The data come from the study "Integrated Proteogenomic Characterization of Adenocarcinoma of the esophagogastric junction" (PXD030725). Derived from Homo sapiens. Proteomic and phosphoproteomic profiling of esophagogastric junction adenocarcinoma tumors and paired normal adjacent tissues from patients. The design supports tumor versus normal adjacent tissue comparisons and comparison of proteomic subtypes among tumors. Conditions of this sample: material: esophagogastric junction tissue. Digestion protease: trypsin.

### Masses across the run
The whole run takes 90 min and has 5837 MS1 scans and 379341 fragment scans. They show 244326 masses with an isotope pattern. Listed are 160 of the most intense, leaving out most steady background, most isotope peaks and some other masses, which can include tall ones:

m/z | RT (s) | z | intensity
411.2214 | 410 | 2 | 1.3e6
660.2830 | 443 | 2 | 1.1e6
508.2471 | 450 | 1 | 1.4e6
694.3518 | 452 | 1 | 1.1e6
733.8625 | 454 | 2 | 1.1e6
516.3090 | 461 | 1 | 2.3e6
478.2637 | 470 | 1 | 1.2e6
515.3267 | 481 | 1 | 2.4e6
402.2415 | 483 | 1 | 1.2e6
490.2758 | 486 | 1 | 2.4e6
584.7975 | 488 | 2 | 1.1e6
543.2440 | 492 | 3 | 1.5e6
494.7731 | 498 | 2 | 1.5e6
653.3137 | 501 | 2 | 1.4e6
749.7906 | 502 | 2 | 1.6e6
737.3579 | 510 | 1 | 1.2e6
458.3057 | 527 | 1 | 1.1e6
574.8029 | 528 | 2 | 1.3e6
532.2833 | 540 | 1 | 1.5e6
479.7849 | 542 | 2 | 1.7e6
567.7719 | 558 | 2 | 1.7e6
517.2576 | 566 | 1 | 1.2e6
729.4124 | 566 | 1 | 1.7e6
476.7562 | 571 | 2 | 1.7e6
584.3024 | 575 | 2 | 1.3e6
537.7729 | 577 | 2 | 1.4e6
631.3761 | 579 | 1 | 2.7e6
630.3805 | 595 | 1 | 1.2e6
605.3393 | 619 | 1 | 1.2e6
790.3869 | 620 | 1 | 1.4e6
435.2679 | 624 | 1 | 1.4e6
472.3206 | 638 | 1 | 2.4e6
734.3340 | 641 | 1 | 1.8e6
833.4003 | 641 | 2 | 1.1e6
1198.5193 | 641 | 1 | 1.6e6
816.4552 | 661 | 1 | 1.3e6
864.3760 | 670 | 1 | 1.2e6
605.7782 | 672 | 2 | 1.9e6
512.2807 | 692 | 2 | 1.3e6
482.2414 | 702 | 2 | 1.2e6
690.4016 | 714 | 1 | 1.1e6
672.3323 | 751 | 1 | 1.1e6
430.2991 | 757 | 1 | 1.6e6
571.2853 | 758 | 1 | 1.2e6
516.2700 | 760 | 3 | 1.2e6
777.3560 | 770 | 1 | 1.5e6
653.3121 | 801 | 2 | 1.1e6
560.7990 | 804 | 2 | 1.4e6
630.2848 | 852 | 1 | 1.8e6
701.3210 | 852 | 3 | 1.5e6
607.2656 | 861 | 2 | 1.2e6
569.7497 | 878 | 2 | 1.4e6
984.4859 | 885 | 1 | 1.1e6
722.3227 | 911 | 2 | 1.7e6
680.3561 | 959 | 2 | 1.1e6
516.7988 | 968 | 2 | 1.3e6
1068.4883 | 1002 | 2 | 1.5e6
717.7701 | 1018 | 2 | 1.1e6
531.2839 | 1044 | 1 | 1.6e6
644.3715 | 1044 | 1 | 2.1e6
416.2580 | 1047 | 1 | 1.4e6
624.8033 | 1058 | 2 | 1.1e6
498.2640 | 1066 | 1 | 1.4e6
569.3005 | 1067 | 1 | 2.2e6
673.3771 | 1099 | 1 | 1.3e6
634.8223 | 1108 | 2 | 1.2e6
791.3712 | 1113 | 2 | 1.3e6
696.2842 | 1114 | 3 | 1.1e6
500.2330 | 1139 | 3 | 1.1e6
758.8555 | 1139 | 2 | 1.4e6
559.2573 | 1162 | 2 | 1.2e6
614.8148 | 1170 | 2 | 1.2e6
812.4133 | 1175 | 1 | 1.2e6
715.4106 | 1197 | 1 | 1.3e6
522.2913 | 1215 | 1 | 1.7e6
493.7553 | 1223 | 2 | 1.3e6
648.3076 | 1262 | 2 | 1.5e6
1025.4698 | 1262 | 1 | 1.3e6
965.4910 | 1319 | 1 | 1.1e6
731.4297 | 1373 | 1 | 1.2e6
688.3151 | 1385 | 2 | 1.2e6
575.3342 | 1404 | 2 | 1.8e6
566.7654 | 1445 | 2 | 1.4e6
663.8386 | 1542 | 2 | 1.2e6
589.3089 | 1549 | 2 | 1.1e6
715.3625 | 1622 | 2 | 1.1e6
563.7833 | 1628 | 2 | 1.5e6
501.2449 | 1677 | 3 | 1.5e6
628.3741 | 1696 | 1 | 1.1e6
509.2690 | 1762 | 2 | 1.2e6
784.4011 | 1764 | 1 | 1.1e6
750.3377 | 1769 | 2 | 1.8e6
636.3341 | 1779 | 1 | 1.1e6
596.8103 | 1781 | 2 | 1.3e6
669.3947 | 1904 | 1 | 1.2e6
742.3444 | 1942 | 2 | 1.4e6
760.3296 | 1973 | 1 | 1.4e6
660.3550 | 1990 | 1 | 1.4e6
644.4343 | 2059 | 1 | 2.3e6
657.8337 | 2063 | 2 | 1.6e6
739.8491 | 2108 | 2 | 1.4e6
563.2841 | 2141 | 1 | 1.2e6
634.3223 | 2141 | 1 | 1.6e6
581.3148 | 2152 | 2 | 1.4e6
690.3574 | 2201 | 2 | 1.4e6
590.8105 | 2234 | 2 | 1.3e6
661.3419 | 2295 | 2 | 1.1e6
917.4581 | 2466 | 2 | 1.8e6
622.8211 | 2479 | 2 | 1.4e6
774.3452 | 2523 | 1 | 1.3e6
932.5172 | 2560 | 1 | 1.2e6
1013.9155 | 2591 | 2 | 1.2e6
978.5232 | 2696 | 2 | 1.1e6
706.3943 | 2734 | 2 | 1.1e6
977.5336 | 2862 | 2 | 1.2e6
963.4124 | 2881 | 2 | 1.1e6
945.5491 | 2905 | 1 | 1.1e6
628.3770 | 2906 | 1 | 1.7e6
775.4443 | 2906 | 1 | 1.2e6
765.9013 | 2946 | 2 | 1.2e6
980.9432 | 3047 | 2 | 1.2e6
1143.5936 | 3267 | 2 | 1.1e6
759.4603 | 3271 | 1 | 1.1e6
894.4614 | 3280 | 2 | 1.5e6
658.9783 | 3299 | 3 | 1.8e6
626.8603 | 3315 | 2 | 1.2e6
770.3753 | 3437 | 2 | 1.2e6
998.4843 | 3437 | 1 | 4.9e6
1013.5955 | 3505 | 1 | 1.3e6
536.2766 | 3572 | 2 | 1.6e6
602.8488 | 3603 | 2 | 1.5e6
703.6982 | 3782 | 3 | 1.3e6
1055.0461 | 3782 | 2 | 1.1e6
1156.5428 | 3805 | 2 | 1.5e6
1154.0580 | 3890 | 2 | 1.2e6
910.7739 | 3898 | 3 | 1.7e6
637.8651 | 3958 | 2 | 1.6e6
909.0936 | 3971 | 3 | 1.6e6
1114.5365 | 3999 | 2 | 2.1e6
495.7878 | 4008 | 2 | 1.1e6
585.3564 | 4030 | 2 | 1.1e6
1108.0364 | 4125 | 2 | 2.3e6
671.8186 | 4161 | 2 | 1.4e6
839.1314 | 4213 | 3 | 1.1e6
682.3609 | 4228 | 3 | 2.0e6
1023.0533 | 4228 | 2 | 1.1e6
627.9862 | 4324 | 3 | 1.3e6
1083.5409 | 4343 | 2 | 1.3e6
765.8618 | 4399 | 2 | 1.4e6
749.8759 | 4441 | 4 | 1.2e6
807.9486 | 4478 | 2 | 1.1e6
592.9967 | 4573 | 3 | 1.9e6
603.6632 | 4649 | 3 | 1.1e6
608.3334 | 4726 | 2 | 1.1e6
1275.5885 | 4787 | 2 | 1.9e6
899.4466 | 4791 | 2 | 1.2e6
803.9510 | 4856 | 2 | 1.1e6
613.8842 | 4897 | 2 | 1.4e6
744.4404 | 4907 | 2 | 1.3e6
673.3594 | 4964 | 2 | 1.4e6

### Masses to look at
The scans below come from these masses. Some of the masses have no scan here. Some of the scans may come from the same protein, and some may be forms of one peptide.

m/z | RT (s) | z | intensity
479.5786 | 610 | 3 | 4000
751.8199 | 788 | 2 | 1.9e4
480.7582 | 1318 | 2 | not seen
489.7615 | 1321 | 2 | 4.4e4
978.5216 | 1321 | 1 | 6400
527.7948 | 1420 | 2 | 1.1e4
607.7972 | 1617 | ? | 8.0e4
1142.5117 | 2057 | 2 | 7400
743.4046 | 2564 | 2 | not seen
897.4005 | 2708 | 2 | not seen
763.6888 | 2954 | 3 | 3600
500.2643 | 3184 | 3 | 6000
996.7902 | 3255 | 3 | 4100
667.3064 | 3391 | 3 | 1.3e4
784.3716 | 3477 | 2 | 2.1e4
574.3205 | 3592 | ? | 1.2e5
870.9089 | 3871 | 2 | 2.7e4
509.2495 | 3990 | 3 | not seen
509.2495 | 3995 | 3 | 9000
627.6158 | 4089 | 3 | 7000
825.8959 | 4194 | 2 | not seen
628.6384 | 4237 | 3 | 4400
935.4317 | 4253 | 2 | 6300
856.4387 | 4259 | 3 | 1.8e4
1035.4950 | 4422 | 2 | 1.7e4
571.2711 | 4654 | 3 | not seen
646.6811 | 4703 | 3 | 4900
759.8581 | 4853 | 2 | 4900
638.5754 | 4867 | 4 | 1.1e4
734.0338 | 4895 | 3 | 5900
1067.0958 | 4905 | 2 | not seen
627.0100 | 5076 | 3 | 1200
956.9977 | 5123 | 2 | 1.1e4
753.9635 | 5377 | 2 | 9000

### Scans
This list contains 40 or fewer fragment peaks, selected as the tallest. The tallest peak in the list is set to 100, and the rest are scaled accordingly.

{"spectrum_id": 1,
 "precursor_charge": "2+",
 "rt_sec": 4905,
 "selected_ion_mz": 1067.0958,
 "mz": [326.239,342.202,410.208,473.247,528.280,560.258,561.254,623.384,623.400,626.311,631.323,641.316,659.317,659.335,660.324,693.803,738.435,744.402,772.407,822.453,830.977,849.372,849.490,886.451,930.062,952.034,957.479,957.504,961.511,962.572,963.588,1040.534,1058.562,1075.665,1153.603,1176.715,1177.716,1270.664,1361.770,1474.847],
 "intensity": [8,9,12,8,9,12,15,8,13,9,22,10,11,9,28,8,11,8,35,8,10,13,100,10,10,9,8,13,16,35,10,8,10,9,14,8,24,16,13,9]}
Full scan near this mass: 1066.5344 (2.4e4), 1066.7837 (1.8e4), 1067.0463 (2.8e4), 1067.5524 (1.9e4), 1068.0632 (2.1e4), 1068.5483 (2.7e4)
Annotation: 623.400 y5; 849.490 y7 +PE; 962.572 y8 +L; 1075.665 y9 +L; 1176.715 y10 +T; 1361.770 y12 +NA; 1474.847 y13 +I; 830.977 y14^2+ +W; 473.247 b4; 659.317 b5 +W; 772.407 b6 +I; 886.451 b7 +N; 957.479 b8 +A; 822.453 y14-NH3^2+; 952.034 y16-H2O^2+; 641.316 b5-H2O; 1040.534 b9-H2O; 1153.603 b10-H2O; 631.323 a5
Candidates:
* VLMEWINATLLPEHIVVR - 99%
Source protein: Gamma-parvin (PARVG, Q9HBI0)

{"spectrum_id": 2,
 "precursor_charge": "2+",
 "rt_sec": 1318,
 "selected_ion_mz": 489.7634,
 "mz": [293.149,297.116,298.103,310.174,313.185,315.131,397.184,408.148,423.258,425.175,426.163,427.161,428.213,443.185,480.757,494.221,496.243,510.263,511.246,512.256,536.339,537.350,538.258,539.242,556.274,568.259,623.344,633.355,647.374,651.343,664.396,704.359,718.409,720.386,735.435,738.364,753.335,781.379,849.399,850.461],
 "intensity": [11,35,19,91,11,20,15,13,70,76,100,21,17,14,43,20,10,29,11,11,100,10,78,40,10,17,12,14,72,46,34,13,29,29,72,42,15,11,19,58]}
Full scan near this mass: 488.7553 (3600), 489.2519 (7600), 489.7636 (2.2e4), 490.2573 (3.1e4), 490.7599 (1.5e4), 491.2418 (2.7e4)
Annotation: 310.174 y2 +YK; 423.258 y3 +L; 536.339 y4 +I; 664.396 y5 +Q; 735.435 y6 +A; 850.461 y7 +D; 315.131 b3 +QDA; 443.185 b4 +Q; 556.274 b5 +I; 293.149 y2-NH3; 647.374 y5-NH3; 718.409 y6-NH3; 297.116 b3-H2O; 298.103 b3-NH3; 425.175 b4-H2O; 426.163 b4-NH3; 538.258 b5-H2O; 539.242 b5-NH3; 651.343 b6-H2O; 480.757 prec-H2O^2+; 313.185 internal AQI; 428.213 internal DAQI
Candidates:
* QDAQILYK - 99%
Source protein: Annexin A3 (ANXA3, P12429)

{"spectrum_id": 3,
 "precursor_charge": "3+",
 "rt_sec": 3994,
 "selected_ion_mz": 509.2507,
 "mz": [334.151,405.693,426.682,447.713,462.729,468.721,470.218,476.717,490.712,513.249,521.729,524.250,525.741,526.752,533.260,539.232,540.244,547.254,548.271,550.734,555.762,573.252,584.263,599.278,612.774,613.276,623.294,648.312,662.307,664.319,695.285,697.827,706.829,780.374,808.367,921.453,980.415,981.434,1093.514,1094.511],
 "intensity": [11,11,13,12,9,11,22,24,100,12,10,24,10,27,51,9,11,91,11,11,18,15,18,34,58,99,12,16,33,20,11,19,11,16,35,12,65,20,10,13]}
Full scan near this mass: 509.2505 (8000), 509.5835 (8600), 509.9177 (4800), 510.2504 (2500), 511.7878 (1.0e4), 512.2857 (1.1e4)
Annotation: 980.415 b9; 490.712 b9^2+; 547.254 b10^2+ +L; 612.774 b11^2+ +M; 662.307 b12^2+ +V; 697.827 b13^2+ +A
Candidates:
* GDLSGHFEHLMVAL - 75%
Source protein: Annexin A3 (ANXA3, P12429), if the peptide is right

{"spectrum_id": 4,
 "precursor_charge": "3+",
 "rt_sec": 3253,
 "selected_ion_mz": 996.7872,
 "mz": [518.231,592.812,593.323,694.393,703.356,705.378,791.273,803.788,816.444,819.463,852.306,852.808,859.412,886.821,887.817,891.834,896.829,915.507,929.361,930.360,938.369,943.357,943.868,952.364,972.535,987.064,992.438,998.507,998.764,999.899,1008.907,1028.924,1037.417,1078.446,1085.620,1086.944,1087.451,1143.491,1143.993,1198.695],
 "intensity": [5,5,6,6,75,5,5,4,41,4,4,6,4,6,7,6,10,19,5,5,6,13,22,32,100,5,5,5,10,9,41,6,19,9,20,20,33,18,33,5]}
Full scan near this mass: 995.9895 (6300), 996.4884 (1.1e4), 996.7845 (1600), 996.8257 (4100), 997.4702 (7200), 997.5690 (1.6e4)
Annotation: 703.356 y7; 816.444 y8 +L; 915.507 y9 +V; 972.535 y10 +G; 1085.620 y11 +L; 1198.695 y12 +L; 852.306 b16^2+; 952.364 b18^2+ +SL; 1008.907 b19^2+ +L; 1037.417 b20^2+ +G; 1086.944 b21^2+ +V; 1143.491 b22^2+ +L; 886.821 b17-H2O^2+; 943.357 b18-H2O^2+; 999.899 b19-H2O^2+; 1078.446 b21-NH3^2+; 852.808 b16^2+ iso1; 1087.451 b21^2+ iso1; 1143.993 b22^2+ iso1
Candidates:
* TSDDTPNHGC(cam)EDASDTSLLGVLPASEATK - 90%
Source protein: Scavenger receptor cysteine-rich type 1 protein M160 (CD163L1, Q9NR16)

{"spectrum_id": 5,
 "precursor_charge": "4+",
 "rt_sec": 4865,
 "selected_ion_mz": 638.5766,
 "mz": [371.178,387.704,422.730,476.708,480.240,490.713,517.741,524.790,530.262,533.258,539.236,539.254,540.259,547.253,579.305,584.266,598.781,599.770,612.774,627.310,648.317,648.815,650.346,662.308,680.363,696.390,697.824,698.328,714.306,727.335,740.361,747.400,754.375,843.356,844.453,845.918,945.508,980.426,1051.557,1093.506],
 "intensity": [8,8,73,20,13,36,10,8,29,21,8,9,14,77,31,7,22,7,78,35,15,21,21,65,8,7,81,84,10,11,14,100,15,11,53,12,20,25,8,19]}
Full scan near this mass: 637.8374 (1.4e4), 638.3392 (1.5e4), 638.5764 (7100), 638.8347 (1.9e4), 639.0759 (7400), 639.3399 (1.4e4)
Annotation: 480.240 y4; 579.305 y5 +V; 650.346 y6 +A; 747.400 y7 +P; 844.453 y8 +P; 422.730 y8^2+; 945.508 y9 +T; 843.356 b8; 980.426 b9 +H; 490.713 b9^2+; 1093.506 b10 +L; 547.253 b10^2+; 612.774 b11^2+ +M; 662.308 b12^2+ +V; 697.824 b13^2+ +A; 754.375 b14^2+ +L; 530.262 internal PAVFD; 627.310 internal PPAVFD; 698.328 b13^2+ iso1
Candidates:
* GDLSGHFEHLMVALVTPPAVFDAK - 99%
Source protein: Annexin A3 (ANXA3, P12429)

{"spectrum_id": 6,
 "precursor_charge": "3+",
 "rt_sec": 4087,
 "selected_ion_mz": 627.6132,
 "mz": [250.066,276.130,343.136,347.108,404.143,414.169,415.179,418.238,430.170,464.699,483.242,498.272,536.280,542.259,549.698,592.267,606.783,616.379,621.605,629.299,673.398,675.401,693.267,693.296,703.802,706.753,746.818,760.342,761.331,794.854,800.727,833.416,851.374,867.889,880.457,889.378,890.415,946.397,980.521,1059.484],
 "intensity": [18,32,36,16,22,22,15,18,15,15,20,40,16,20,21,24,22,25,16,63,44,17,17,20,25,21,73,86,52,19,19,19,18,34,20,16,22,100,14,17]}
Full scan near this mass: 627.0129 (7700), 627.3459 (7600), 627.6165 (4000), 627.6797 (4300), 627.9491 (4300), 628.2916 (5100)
Annotation: 542.259 y4; 629.299 y5 +S; 760.342 y6 +M; 889.378 y7 +E; 946.397 y8 +G; 1059.484 y9 +L; 746.818 y12^2+ +SC(cam)W; 276.130 b3 +FGA; 464.699 y8-H2O^2+; 794.854 y13-NH3^2+; 621.605 prec-H2O^3+
Candidates:
* FGALSC(cam)WLGEMSTEHR - 99%
Source protein: Mitogen-activated protein kinase kinase kinase kinase 1 (MAP4K1, Q92918)

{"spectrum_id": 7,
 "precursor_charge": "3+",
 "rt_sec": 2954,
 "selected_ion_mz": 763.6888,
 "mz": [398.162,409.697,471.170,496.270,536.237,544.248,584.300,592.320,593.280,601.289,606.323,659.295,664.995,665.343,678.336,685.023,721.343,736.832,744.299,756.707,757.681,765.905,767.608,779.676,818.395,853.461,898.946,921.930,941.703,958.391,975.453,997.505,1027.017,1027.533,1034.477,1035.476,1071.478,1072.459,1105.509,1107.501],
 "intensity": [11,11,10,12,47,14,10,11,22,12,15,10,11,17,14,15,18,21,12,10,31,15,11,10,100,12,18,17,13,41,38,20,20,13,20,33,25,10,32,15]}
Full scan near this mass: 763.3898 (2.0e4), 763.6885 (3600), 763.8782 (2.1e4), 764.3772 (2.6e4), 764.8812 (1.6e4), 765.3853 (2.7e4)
Annotation: 606.323 y6; 721.343 y7 +D; 818.395 y8 +P; 409.697 y8^2+; 1034.477 y10 +DT; 1105.509 y11 +A; 958.391 b8; 1071.478 b9 +L; 536.237 b9^2+; 544.248 y11-H2O^2+; 601.289 y12-NH3^2+; 757.681 prec-H2O^3+
Candidates:
* HEFEEATNLLADTPDAATTSR - 90%
Source protein: Protein YIPF2 (YIPF2, Q9BWQ6)

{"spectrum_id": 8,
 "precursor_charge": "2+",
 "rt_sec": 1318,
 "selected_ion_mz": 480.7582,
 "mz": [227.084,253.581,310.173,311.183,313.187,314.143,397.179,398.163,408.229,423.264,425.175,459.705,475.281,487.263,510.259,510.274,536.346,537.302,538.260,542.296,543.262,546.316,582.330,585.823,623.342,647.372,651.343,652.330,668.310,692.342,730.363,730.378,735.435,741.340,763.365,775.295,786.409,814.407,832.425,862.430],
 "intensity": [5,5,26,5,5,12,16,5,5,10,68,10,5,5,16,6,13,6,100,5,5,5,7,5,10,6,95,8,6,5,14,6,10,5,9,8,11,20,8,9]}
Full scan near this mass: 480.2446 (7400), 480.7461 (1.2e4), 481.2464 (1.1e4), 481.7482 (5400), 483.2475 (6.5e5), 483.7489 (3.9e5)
Compared with scan 2, the neutral mass is about 18.01 Da lighter. Recurring here: that scan's y2, y3, y4 and y6. Moved by the same mass: scan 2's b4 to 425.175, b5 to 538.260.
Annotation: 310.173 y2 +YK; 423.264 y3 +L; 536.346 y4 +I; 735.435 y6 +AQ; 425.175 b4; 538.260 b5 +I; 651.343 b6 +L; 814.407 b7 +Y; 647.372 y5-NH3; 397.179 a4; 786.409 a7; 313.187 internal AQI
Candidates:
* QD(-h2o)AQILYK - 85%
Source protein: Annexin A3 (ANXA3, P12429)

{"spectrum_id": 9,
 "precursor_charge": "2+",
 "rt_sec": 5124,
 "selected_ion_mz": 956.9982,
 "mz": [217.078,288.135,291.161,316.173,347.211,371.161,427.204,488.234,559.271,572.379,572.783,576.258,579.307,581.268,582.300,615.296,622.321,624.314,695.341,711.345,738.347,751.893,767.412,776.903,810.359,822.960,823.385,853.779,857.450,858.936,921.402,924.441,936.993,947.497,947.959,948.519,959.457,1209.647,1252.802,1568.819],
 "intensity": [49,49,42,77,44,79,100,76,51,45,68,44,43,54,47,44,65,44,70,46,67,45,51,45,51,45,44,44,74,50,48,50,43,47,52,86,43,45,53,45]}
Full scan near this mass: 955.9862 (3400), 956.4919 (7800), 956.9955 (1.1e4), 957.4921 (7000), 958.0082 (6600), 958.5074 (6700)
Annotation: 291.161 y3 +SGK; 622.321 y6 +MSL; 948.519 y9 +NVL; 738.347 b6
Candidates:
* TTWVYSINNVLMSLSGK - 65%
Source protein: Mitogen-activated protein kinase kinase kinase kinase 1 (MAP4K1, Q92918), if the peptide is right

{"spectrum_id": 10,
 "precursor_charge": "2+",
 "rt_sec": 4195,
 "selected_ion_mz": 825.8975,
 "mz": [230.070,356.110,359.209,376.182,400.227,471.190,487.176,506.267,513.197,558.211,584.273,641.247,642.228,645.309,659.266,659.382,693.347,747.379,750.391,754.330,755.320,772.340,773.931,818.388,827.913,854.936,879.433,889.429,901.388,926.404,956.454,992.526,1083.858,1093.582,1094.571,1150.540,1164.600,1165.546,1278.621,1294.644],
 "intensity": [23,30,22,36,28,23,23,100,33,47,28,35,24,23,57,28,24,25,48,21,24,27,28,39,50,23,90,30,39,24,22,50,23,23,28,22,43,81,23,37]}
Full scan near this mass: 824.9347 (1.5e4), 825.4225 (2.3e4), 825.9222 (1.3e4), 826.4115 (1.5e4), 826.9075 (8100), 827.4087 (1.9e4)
Annotation: 359.209 y3 +PSR; 506.267 y4 +F; 750.391 y6 +ML; 879.433 y7 +E; 992.526 y8 +L; 1093.582 y9 +T; 1164.600 y10 +A; 487.176 b4; 558.211 b5 +A; 659.266 b6 +T; 772.340 b7 +L; 901.388 b8 +E; 641.247 b6-H2O; 642.228 b6-NH3; 754.330 b7-H2O; 755.320 b7-NH3
Candidates:
* NDQEATLEMLFPSR - 99%
Source protein: Mitogen-activated protein kinase kinase kinase kinase 1 (MAP4K1, Q92918)

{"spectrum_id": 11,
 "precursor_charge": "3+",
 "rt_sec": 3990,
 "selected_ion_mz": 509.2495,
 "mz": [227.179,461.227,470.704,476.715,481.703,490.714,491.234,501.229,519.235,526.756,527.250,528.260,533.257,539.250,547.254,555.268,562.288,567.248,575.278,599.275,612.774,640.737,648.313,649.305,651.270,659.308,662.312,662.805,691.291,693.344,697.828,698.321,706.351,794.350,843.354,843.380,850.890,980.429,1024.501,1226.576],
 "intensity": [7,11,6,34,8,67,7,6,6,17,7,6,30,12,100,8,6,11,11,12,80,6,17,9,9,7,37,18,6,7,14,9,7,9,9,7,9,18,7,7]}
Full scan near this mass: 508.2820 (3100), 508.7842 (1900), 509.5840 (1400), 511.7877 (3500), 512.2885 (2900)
Compared with scan 5, this peptide measures about 1025.55 Da lighter. The peaks in common include scan 5's b8, b9, b9^2+, b10^2+, b11^2+, b12^2+ and b13^2+.
Annotation: 567.248 b6; 843.354 b8 +FE; 980.429 b9 +H; 490.714 b9^2+; 547.254 b10^2+ +L; 612.774 b11^2+ +M; 662.312 b12^2+ +V; 697.828 b13^2+ +A; 481.703 b9-H2O^2+
Candidates:
* GDLSGHFEHLMVAL - 99%
Source protein: Annexin A3 (ANXA3, P12429)

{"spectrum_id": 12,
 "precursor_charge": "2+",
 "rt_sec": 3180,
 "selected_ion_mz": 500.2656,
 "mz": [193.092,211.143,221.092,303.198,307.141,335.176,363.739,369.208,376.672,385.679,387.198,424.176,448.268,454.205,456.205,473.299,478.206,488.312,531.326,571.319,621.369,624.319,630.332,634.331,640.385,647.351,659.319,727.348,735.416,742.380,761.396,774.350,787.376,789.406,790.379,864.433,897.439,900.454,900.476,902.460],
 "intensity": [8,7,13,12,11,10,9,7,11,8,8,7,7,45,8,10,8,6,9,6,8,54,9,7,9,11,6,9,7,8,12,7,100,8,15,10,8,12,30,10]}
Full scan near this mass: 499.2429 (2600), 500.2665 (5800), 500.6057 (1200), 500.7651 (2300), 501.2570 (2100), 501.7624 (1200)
Annotation: 307.141 y2 +C(cam)K; 454.205 y3 +F; 624.319 y5 +GL; 787.376 y6 +Y; 900.454 y7 +L; 385.679 y6-NH3^2+; 221.092 internal YG; 478.206 internal GLFC(cam)
Candidates:
* VLYGLFC(cam)K - 99%
Source protein: Gamma-parvin (PARVG, Q9HBI0)

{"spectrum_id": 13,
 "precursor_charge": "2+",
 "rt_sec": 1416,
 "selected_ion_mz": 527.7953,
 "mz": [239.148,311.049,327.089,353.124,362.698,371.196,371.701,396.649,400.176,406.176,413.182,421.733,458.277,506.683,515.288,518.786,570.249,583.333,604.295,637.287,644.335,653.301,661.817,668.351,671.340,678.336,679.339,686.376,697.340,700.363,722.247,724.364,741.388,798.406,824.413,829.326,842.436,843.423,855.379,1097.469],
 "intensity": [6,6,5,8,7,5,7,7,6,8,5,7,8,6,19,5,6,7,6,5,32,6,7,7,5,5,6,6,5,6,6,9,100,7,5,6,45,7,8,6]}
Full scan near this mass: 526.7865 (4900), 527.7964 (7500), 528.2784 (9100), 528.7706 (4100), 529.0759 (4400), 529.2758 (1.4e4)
Annotation: 458.277 y4; 515.288 y5 +G; 644.335 y6 +E; 741.388 y7 +P; 371.196 y7^2+; 842.436 y8 +T; 724.364 y7-NH3; 824.413 y8-H2O; 518.786 prec-H2O^2+
Candidates:
* LVTPEGSPVR - 99%
Source protein: Mitogen-activated protein kinase kinase kinase kinase 1 (MAP4K1, Q92918)

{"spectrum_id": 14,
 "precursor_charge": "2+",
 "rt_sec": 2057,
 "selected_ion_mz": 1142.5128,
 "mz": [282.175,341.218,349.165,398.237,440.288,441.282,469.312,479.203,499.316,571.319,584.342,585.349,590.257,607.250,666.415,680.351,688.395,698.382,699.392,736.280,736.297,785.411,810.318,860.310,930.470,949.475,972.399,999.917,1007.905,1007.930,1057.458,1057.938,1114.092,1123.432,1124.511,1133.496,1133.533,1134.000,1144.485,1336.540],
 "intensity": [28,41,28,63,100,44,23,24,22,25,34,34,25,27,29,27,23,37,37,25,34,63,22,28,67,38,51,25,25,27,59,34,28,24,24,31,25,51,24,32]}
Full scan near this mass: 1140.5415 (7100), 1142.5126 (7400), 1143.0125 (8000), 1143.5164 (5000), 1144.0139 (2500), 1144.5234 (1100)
Annotation: 349.165 y3 +SDK; 607.250 y5 +EE; 736.297 y6 +E; 1336.540 y12; 972.399 y19^2+; 1007.930 y20^2+ +A; 1057.458 y21^2+ +V; 341.218 b4; 440.288 b5 +V; 584.342 b7 +GS; 698.382 b9 +GG; 785.411 b10 +S; 930.470 b11-H2O; 1133.496 prec-H2O^2+; 1134.000 prec-NH3^2+
Candidates:
* VAVAVGSGGSYGAEDEVEEESDK - 99%
Source protein: Protein YIPF2 (YIPF2, Q9BWQ6)

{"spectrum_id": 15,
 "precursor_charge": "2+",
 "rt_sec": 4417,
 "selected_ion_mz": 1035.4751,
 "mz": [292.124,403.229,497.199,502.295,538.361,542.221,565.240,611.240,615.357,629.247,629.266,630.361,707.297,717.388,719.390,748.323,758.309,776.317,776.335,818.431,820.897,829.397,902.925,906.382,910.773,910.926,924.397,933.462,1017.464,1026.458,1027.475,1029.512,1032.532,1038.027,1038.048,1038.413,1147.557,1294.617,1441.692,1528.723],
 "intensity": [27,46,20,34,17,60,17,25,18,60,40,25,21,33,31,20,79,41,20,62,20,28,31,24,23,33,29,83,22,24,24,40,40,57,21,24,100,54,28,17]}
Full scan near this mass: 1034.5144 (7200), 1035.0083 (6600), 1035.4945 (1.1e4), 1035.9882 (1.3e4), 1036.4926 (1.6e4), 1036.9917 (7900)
Annotation: 403.229 y3 +LDR; 502.295 y4 +V; 630.361 y5 +Q; 717.388 y6 +S; 818.431 y7 +T; 933.462 y8 +D; 1032.532 y9 +V; 1147.557 y10 +D; 1294.617 y11 +F; 1441.692 y12 +F; 1528.723 y13 +S; 542.221 b4; 629.247 b5 +S; 776.317 b6 +F; 1038.413 b8 +FD; 611.240 b5-H2O; 758.309 b6-H2O; 906.382 b7-NH3; 748.323 a6; 1026.458 prec-H2O^2+; 497.199 internal SFFD
Candidates:
* SYYQSFFDVDTSQVLDR - 99%
Source protein: Protein YIPF2 (YIPF2, Q9BWQ6)

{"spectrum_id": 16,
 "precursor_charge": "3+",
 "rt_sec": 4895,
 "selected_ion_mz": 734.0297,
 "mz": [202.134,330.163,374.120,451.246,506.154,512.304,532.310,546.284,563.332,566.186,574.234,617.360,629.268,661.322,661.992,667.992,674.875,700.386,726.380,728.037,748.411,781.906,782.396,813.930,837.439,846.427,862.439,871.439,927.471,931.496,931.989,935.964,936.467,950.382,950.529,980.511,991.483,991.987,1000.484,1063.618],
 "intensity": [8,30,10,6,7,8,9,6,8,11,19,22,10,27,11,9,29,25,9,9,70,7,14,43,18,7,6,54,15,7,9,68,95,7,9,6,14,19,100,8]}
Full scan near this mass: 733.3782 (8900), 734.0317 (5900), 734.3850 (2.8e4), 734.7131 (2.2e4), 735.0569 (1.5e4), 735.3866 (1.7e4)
Annotation: 563.332 y4; 700.386 y5 +H; 837.439 y6 +H; 950.529 y7 +L; 1063.618 y8 +I; 532.310 y8^2+; 617.360 y10^2+ +GL; 674.875 y11^2+ +D; 748.411 y12^2+ +F; 813.930 y13^2+ +M; 871.439 y14^2+ +D; 935.964 y15^2+ +E; 1000.484 y16^2+ +E; 330.163 b3 +SLE; 574.234 b5 +ED; 862.439 y14-H2O^2+; 991.483 y16-H2O^2+; 374.120 internal EED; 936.467 y15^2+ iso1; 991.987 y16-H2O^2+ iso1
Candidates:
* SLEEDMFDGLILHHLFQR - 99%
Source protein: Gamma-parvin (PARVG, Q9HBI0)

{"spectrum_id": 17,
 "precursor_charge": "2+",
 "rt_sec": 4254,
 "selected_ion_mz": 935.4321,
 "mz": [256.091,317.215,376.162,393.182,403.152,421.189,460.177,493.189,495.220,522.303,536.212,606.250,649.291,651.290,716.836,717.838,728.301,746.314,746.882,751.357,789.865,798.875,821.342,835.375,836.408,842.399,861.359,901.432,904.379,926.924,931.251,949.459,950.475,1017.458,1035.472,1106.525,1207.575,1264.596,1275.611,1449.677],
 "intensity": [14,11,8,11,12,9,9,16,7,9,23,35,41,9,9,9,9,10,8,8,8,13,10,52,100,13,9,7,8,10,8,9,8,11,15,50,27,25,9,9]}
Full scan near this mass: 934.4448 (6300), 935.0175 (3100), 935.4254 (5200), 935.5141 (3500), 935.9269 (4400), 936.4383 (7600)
Annotation: 421.189 y3 +DMR; 536.212 y4 +D; 649.291 y5 +L; 835.375 y6 +W; 1106.525 y9 +GTI; 1207.575 y10 +T; 1264.596 y11 +G; 798.875 y14^2+ +FGQ; 842.399 y15^2+ +S; 606.250 b6; 821.342 b9 +GTG; 1035.472 b11 +TI; 789.865 y14-H2O^2+; 256.091 b3-H2O; 460.177 b5-H2O; 746.314 b8-H2O; 904.379 b10-H2O; 1017.458 b11-H2O
Candidates:
* DASFGQGTGTIWLDDMR - 99%
Source protein: Scavenger receptor cysteine-rich type 1 protein M160 (CD163L1, Q9NR16)

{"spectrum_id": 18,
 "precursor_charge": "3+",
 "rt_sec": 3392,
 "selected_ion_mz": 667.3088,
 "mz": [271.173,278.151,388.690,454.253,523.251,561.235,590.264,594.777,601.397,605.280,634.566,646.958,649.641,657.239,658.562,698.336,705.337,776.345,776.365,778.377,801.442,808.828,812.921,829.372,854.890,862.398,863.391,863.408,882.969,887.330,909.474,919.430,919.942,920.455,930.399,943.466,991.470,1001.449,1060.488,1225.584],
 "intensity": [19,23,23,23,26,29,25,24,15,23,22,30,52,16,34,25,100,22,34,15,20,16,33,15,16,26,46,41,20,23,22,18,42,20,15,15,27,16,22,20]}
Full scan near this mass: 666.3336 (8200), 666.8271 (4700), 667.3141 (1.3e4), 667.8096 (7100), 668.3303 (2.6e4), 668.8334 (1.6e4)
Annotation: 705.337 y5; 388.690 y6^2+ +A; 863.408 y7 +S; 862.398 y14^2+
Candidates:
* YLFSHLNDFSAC(cam)QEIR - 90%
Source protein: Connector enhancer of kinase suppressor of ras 1 (CNKSR1, Q969H4)

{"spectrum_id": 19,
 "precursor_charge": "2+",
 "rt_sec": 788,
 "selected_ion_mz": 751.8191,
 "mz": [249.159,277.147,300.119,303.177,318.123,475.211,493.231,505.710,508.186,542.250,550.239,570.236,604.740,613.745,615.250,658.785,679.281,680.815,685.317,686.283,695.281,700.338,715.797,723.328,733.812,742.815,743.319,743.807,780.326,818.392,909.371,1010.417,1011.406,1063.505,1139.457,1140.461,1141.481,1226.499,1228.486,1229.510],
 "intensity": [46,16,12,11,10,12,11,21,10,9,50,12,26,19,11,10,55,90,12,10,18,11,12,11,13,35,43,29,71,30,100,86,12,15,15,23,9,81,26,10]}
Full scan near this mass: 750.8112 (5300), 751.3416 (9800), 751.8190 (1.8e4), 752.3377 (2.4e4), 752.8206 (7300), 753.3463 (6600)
Annotation: 303.177 y3 +AGR; 550.239 y5 +SC(cam); 679.281 y6 +E; 780.326 y7 +T; 909.371 y8 +E; 1010.417 y9 +T; 505.710 y9^2+; 1139.457 y10 +E; 570.236 y10^2+; 1226.499 y11 +S; 613.745 y11^2+; 695.281 y12^2+ +Y; 493.231 b4; 723.328 b6 +TE; 604.740 y11-H2O^2+; 686.283 y12-H2O^2+; 475.211 b4-H2O; 249.159 a2; 742.815 prec-H2O^2+; 743.319 prec-NH3^2+
Candidates:
* LYSETETESC(cam)AGR - 99%
Source protein: Scavenger receptor cysteine-rich type 1 protein M160 (CD163L1, Q9NR16)

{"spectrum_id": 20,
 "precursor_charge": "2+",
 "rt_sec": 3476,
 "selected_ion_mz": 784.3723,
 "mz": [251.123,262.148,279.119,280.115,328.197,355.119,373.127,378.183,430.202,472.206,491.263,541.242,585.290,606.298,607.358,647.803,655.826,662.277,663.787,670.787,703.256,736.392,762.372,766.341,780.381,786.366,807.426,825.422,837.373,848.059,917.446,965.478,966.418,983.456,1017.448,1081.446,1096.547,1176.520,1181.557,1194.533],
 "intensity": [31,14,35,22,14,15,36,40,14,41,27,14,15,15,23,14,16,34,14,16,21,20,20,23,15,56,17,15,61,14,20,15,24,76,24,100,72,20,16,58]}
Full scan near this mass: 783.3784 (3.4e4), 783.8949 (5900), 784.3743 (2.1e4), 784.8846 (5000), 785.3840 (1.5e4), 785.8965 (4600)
Annotation: 607.358 y5; 736.392 y6 +E; 983.456 y8 +C(cam)S; 1096.547 y9 +I; 472.206 b5; 585.290 b6 +I
Candidates:
* EDAGVIC(cam)SEFTALR - 90%
Source protein: Scavenger receptor cysteine-rich type 1 protein M160 (CD163L1, Q9NR16)

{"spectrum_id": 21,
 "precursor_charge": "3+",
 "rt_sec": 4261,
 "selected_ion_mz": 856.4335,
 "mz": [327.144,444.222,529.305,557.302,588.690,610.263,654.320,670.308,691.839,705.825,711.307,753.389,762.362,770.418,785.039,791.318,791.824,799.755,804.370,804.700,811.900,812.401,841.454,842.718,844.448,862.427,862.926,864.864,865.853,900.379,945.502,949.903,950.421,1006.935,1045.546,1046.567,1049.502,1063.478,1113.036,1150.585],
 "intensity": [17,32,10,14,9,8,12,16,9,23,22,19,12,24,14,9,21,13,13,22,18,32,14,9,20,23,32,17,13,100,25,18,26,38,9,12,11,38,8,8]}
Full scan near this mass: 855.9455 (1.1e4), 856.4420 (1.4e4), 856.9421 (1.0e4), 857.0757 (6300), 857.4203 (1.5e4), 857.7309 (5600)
Against scan 5, this peptide measures about 16.00 Da heavier. Recurring here: that scan's y8 and y9. Shifted by that mass, divided by the ion's charge: scan 5's b12^2+ to 670.308, b13^2+ to 705.825, b14^2+ to 762.362.
Annotation: 844.448 y8; 945.502 y9 +T; 670.308 b12^2+; 705.825 b13^2+ +A; 762.362 b14^2+ +L; 811.900 b15^2+ +V; 862.427 b16^2+ +T; 812.401 b15^2+ iso1; 862.926 b16^2+ iso1
Candidates:
* GDLSGHFEHLM(ox)VALVTPPAVFDAK - 60%
Source protein: Annexin A3 (ANXA3, P12429), if the peptide is right

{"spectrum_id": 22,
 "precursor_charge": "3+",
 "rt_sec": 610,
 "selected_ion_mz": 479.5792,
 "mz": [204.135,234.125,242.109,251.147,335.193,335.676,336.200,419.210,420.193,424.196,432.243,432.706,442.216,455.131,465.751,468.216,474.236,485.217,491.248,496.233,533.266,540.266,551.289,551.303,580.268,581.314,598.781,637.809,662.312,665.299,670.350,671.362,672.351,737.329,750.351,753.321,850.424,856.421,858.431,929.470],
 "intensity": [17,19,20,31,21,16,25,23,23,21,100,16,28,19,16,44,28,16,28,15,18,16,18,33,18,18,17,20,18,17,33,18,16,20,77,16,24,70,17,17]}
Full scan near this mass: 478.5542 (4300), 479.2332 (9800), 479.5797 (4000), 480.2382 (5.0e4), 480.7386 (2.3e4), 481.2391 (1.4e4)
Annotation: 335.193 y3 +STK; 432.243 y4 +P; 670.350 y6 +TH; 335.676 y6^2+; 856.421 y7 +W; 251.147 b2 +IH; 581.314 b6; 551.289 y5-H2O; 491.248 y9-NH3^2+; 850.424 b8-H2O
Candidates:
* IHSTAAWTHPSTK - 90%
Source protein: Mitogen-activated protein kinase kinase kinase kinase 1 (MAP4K1, Q92918)

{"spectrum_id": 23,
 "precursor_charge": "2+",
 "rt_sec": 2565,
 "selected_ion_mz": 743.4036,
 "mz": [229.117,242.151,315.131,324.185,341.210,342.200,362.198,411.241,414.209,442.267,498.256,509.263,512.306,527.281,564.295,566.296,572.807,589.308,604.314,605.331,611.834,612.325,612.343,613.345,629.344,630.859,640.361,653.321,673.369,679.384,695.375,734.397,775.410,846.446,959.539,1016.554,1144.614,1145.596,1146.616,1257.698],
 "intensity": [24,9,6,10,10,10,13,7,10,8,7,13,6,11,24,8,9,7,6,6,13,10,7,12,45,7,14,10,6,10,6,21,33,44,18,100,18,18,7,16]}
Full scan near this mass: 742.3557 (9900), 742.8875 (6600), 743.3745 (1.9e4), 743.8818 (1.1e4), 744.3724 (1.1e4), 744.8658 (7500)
Annotation: 362.198 y3 +SQK; 612.343 y5 +LH; 775.410 y6 +Y; 846.446 y7 +A; 959.539 y8 +L; 1016.554 y9 +G; 1144.614 y10 +Q; 572.807 y10^2+; 1257.698 y11 +L; 629.344 y11^2+; 229.117 b2 +EV; 342.200 b3 +L; 527.281 b5 +QG; 640.361 b6 +L; 564.295 y10-NH3^2+; 509.263 b5-H2O; 734.397 prec-H2O^2+; 242.151 internal LQ
Candidates:
* EVLQGLAYLHSQK - 99%
Source protein: Mitogen-activated protein kinase kinase kinase kinase 1 (MAP4K1, Q92918)

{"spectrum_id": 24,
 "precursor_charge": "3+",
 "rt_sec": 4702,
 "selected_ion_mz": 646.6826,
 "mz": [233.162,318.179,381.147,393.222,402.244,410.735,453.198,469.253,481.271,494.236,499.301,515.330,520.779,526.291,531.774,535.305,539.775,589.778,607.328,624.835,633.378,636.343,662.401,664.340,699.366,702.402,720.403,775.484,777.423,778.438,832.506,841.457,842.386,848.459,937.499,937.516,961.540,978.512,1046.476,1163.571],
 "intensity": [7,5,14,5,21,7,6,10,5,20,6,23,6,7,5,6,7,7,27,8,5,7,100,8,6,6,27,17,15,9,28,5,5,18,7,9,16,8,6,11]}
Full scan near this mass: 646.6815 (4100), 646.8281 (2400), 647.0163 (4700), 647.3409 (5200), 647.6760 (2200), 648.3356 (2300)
Annotation: 402.244 y3 +LNR; 515.330 y4 +I; 662.401 y5 +F; 775.484 y6 +I; 832.506 y7 +G; 961.540 y8 +E; 481.271 y8^2+; 381.147 b3 +DQH; 494.236 b4 +L; 607.328 b5 +L; 720.403 b6 +L; 777.423 b7 +G; 848.459 b8 +A; 1163.571 b11 +EEG; 702.402 b6-H2O; 318.179 internal GIF
Candidates:
* DQHLLLGAEEGIFILNR - 99%
Source protein: Mitogen-activated protein kinase kinase kinase kinase 1 (MAP4K1, Q92918)

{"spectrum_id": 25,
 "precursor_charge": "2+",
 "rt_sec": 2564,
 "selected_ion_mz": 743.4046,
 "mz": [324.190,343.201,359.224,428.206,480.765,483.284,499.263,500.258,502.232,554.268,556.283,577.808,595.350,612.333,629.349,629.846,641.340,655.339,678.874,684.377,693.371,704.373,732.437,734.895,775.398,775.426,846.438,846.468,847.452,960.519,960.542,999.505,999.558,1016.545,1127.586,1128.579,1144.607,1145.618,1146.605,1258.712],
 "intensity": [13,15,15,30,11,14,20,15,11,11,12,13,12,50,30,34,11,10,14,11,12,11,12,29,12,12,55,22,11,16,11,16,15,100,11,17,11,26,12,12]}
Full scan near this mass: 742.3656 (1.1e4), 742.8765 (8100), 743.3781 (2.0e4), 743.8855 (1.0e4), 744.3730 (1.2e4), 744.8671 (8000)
The same precursor as scan 23 and at about the same time. Shared peaks include that scan's y5, y6, y7, y9, y10 and y11^2+.
Annotation: 499.263 y4; 612.333 y5 +L; 775.398 y6 +Y; 846.438 y7 +A; 1016.545 y9 +GL; 1144.607 y10 +Q; 629.349 y11^2+ +L; 678.874 y12^2+ +V; 999.505 y9-NH3; 500.258 y9-NH3^2+; 1127.586 y10-NH3; 324.190 b3-H2O; 734.895 prec-NH3^2+; 629.846 y11^2+ iso1
Candidates:
* EVLQGLAYLHSQK - 99%
Source protein: Mitogen-activated protein kinase kinase kinase kinase 1 (MAP4K1, Q92918)

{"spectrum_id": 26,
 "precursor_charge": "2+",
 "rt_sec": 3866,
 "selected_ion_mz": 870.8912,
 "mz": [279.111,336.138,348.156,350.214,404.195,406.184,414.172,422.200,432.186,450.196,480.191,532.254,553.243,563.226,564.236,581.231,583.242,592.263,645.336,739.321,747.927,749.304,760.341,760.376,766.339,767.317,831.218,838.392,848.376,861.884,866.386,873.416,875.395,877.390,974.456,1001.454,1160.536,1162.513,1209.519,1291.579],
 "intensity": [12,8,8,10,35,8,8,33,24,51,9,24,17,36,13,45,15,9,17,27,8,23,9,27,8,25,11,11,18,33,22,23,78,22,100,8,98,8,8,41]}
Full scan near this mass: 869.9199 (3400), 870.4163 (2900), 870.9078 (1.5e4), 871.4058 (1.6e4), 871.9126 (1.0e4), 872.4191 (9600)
Annotation: 404.195 y3 +C(cam)PK; 532.254 y4 +Q; 645.336 y5 +I; 875.395 y7 +DD; 974.456 y8 +V; 1160.536 y9 +W; 1291.579 y10 +M; 450.196 b5; 581.231 b6 +M; 767.317 b7 +W; 866.386 b8 +V; 1209.519 b11 +DDI; 739.321 y12-H2O^2+; 432.186 b5-H2O; 563.226 b6-H2O; 749.304 b7-H2O; 848.376 b8-H2O; 422.200 a5; 553.243 a6; 838.392 a8; 861.884 prec-H2O^2+; 336.138 internal GFM
Candidates:
* TGSGFMWVDDIQC(cam)PK - 99%
Source protein: Scavenger receptor cysteine-rich type 1 protein M160 (CD163L1, Q9NR16)

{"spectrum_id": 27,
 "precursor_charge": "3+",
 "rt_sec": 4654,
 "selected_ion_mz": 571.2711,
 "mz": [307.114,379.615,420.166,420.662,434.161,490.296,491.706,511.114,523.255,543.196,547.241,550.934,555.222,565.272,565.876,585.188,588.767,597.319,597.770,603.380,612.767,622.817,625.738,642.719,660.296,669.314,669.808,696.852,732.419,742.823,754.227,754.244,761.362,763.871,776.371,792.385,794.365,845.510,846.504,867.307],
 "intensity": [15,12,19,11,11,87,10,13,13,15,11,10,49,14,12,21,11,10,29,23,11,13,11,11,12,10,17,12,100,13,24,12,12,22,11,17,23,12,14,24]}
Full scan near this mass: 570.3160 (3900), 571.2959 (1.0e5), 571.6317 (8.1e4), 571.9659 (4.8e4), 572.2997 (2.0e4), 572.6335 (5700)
Annotation: 490.296 y4; 603.380 y5 +I; 732.419 y6 +E; 845.510 y7 +I; 763.871 y13^2+; 792.385 y14^2+ +G; 754.227 b8; 867.307 b9 +L; 565.272 prec-H2O^3+
Candidates:
* GAGTNEDALIEILTTR with a calcium ion in place of two protons (+37.947 Da); the site is not settled - 40%
Source protein: Annexin A3 (ANXA3, P12429), if the peptide is right

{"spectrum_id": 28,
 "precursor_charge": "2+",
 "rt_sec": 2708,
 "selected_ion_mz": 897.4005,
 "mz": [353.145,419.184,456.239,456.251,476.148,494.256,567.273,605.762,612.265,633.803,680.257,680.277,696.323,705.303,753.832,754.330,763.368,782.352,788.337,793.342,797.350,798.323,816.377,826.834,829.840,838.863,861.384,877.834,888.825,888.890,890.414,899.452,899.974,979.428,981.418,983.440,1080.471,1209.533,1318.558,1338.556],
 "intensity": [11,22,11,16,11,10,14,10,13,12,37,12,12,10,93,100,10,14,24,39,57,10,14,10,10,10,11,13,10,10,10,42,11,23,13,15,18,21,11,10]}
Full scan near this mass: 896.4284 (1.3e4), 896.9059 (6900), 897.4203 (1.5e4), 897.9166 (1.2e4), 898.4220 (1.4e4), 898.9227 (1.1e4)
Annotation: 419.184 y3 +EDR; 680.277 y5 +TC(cam); 793.342 y6 +I; 979.428 y7 +W; 1080.471 y8 +T; 1209.533 y9 +E; 1338.556 y10 +E; 705.303 y11^2+ +A; 753.832 y12^2+ +P; 797.350 y13^2+ +S; 456.251 b5; 788.337 y13-H2O^2+; 567.273 b6-H2O; 696.323 b7-H2O; 983.440 b9-H2O; 888.890 prec-NH3^2+; 754.330 y12^2+ iso1
Candidates:
* ISSPAEETWITC(cam)EDR - 99%
Source protein: Scavenger receptor cysteine-rich type 1 protein M160 (CD163L1, Q9NR16)

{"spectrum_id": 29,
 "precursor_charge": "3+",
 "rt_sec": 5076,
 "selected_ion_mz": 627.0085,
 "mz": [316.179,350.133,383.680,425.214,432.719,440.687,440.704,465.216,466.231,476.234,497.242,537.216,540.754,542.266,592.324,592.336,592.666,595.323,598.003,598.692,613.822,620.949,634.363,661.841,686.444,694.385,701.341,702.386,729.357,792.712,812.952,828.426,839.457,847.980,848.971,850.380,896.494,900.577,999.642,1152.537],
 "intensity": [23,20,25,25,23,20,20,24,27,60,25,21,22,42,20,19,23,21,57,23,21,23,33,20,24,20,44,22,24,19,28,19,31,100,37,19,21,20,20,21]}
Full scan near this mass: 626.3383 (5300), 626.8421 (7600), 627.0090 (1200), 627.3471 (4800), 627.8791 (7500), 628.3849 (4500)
Annotation: 686.444 y6; 900.577 y8 +TL; 999.642 y9 +V; 847.980 y15^2+; 896.494 y16^2+ +P; 598.003 y16^3+; 383.680 b7^2+; 440.704 b8^2+ +N; 540.754 b10^2+ +VT; 839.457 y15-NH3^2+; 542.266 internal PAEML
Candidates:
* SPAEMLHNVTLALELLK - 70%
Source protein: Gamma-parvin (PARVG, Q9HBI0), if the peptide is right

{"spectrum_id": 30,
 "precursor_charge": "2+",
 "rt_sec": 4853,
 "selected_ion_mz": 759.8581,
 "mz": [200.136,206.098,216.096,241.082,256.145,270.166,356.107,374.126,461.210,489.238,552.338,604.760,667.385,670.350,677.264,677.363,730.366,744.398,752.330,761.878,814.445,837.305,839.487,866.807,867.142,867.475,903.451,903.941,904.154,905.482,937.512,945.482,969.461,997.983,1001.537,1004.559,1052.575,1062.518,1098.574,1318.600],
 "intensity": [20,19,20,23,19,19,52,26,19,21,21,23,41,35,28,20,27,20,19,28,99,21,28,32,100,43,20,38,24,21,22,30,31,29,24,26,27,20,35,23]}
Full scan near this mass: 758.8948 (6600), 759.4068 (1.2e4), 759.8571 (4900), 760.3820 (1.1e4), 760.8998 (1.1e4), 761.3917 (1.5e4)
Annotation: 667.385 y6; 814.445 y7 +F; 945.482 y8 +M; 1318.600 y11 +EED
Candidates:
* SLEEDMFDGLILH - 70%
Source protein: Gamma-parvin (PARVG, Q9HBI0), if the peptide is right

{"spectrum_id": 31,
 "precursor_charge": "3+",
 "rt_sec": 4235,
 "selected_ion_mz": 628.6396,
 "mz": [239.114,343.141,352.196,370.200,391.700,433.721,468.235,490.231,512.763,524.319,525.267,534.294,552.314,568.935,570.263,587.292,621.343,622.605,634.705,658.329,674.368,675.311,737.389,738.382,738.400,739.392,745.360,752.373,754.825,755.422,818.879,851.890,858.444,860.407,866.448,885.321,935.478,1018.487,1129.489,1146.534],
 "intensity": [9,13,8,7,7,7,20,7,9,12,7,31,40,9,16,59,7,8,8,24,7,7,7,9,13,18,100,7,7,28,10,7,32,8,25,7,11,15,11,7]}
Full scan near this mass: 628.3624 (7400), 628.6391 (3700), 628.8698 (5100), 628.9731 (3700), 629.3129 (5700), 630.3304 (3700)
Annotation: 587.292 y4; 658.329 y5 +A; 745.360 y6 +S; 858.444 y7 +L; 1018.487 y8 +C(cam); 1146.534 y9 +Q; 239.114 b2 +TH; 352.196 b3 +I; 552.314 b5 +SI; 738.400 b6 +W; 866.448 b7 +Q; 570.263 y4-NH3; 524.319 a5
Candidates:
* THISIWQC(cam)LSAPWER - 99%
Source protein: Scavenger receptor cysteine-rich type 1 protein M160 (CD163L1, Q9NR16)

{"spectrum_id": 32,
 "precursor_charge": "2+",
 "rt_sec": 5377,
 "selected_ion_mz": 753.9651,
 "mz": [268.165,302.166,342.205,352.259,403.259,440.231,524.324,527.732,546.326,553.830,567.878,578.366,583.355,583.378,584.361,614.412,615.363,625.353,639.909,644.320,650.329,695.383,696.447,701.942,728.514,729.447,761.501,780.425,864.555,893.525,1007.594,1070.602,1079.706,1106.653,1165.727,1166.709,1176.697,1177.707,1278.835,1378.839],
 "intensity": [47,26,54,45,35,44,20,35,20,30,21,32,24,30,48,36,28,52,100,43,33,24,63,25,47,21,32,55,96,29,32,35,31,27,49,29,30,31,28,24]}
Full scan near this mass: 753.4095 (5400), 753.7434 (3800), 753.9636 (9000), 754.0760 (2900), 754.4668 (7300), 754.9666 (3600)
Annotation: 614.412 y6; 864.555 y8 +HL; 1165.727 y11 +STL; 583.378 y11^2+; 1278.835 y12 +L; 639.909 y12^2+; 696.447 y13^2+ +L; 342.205 b3 +DLL; 780.425 b7; 893.525 b8 +L; 1176.697 b11 +LVA; 625.353 b6-H2O; 1177.707 b11 iso1
Candidates:
* DLLSTLHLLVALAK - 99%
Source protein: Gamma-parvin (PARVG, Q9HBI0)

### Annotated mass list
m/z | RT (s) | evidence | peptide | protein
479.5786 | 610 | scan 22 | IHSTAAWTHPSTK | MAP4K1
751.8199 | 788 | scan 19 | LYSETETESC(cam)AGR | CD163L1
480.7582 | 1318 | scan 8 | QD(-h2o)AQILYK | ANXA3
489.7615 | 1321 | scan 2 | QDAQILYK | ANXA3
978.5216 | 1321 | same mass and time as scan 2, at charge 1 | QDAQILYK | ANXA3
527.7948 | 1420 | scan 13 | LVTPEGSPVR | MAP4K1
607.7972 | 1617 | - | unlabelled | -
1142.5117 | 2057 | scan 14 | VAVAVGSGGSYGAEDEVEEESDK | YIPF2
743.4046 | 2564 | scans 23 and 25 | EVLQGLAYLHSQK | MAP4K1
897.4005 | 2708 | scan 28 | ISSPAEETWITC(cam)EDR | CD163L1
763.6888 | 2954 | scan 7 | HEFEEATNLLADTPDAATTSR | YIPF2
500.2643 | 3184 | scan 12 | VLYGLFC(cam)K | PARVG
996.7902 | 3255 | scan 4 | TSDDTPNHGC(cam)EDASDTSLLGVLPASEATK | CD163L1
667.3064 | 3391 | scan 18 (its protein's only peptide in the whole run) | YLFSHLNDFSAC(cam)QEIR | CNKSR1 (rests on one peptide)
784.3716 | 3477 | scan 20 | EDAGVIC(cam)SEFTALR | CD163L1
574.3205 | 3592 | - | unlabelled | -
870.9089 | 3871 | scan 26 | TGSGFMWVDDIQC(cam)PK | CD163L1
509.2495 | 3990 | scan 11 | GDLSGHFEHLMVAL | ANXA3
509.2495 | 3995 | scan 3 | GDLSGHFEHLMVAL (uncertain) | ANXA3, if the peptide is right
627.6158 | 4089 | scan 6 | FGALSC(cam)WLGEMSTEHR | MAP4K1
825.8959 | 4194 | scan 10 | NDQEATLEMLFPSR | MAP4K1
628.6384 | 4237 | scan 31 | THISIWQC(cam)LSAPWER | CD163L1
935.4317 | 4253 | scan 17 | DASFGQGTGTIWLDDMR | CD163L1
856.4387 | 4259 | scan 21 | GDLSGHFEHLM(ox)VALVTPPAVFDAK (uncertain) | ANXA3, if the peptide is right
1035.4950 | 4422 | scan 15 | SYYQSFFDVDTSQVLDR | YIPF2
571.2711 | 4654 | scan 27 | GAGTNEDALIEILTTR, carrying a calcium ion in place of two protons (+37.947 Da) at an undetermined site (only a guess) | ANXA3, if the peptide is right
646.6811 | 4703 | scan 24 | DQHLLLGAEEGIFILNR | MAP4K1
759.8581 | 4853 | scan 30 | SLEEDMFDGLILH (uncertain) | PARVG, if the peptide is right
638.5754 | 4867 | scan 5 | GDLSGHFEHLMVALVTPPAVFDAK | ANXA3
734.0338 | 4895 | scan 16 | SLEEDMFDGLILHHLFQR | PARVG
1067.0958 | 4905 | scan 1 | VLMEWINATLLPEHIVVR | PARVG
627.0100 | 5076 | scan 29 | SPAEMLHNVTLALELLK (uncertain) | PARVG, if the peptide is right
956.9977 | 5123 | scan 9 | TTWVYSINNVLMSLSGK (uncertain) | MAP4K1, if the peptide is right
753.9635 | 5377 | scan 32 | DLLSTLHLLVALAK | PARVG

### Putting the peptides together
- Scans 1, 12, 16 and 32: 4 peptides of Gamma-parvin (PARVG, Q9HBI0). These scans cover residues 49-84, 135-148 and 308-315 of its 331 residues. Scans 29 and 30 may belong here too.
- Scans 2, 5, 8 and 11: 3 peptides of Annexin A3 (ANXA3, P12429). These scans cover residues 74-97 and 177-184 of its 323 residues. Scans 3, 21 and 27 may belong here too.
- Scans 4, 17, 19, 20, 26, 28 and 31: 7 peptides of Scavenger receptor cysteine-rich type 1 protein M160 (CD163L1, Q9NR16). These scans cover residues 1129-1155, 1200-1229, 1231-1245, 1298-1314 and 1425-1453 of its 1453 residues.
- Scans 6, 10, 13, 22, 23, 24 and 25: 6 peptides of Mitogen-activated protein kinase kinase kinase kinase 1 (MAP4K1, Q92918). These scans cover residues 120-132, 498-541, 693-708 and 731-740 of its 833 residues. Scan 9 may belong here too.
- Scans 7, 14 and 15: 3 peptides of Protein YIPF2 (YIPF2, Q9BWQ6). These scans cover residues 10-30, 40-62 and 81-97 of its 316 residues.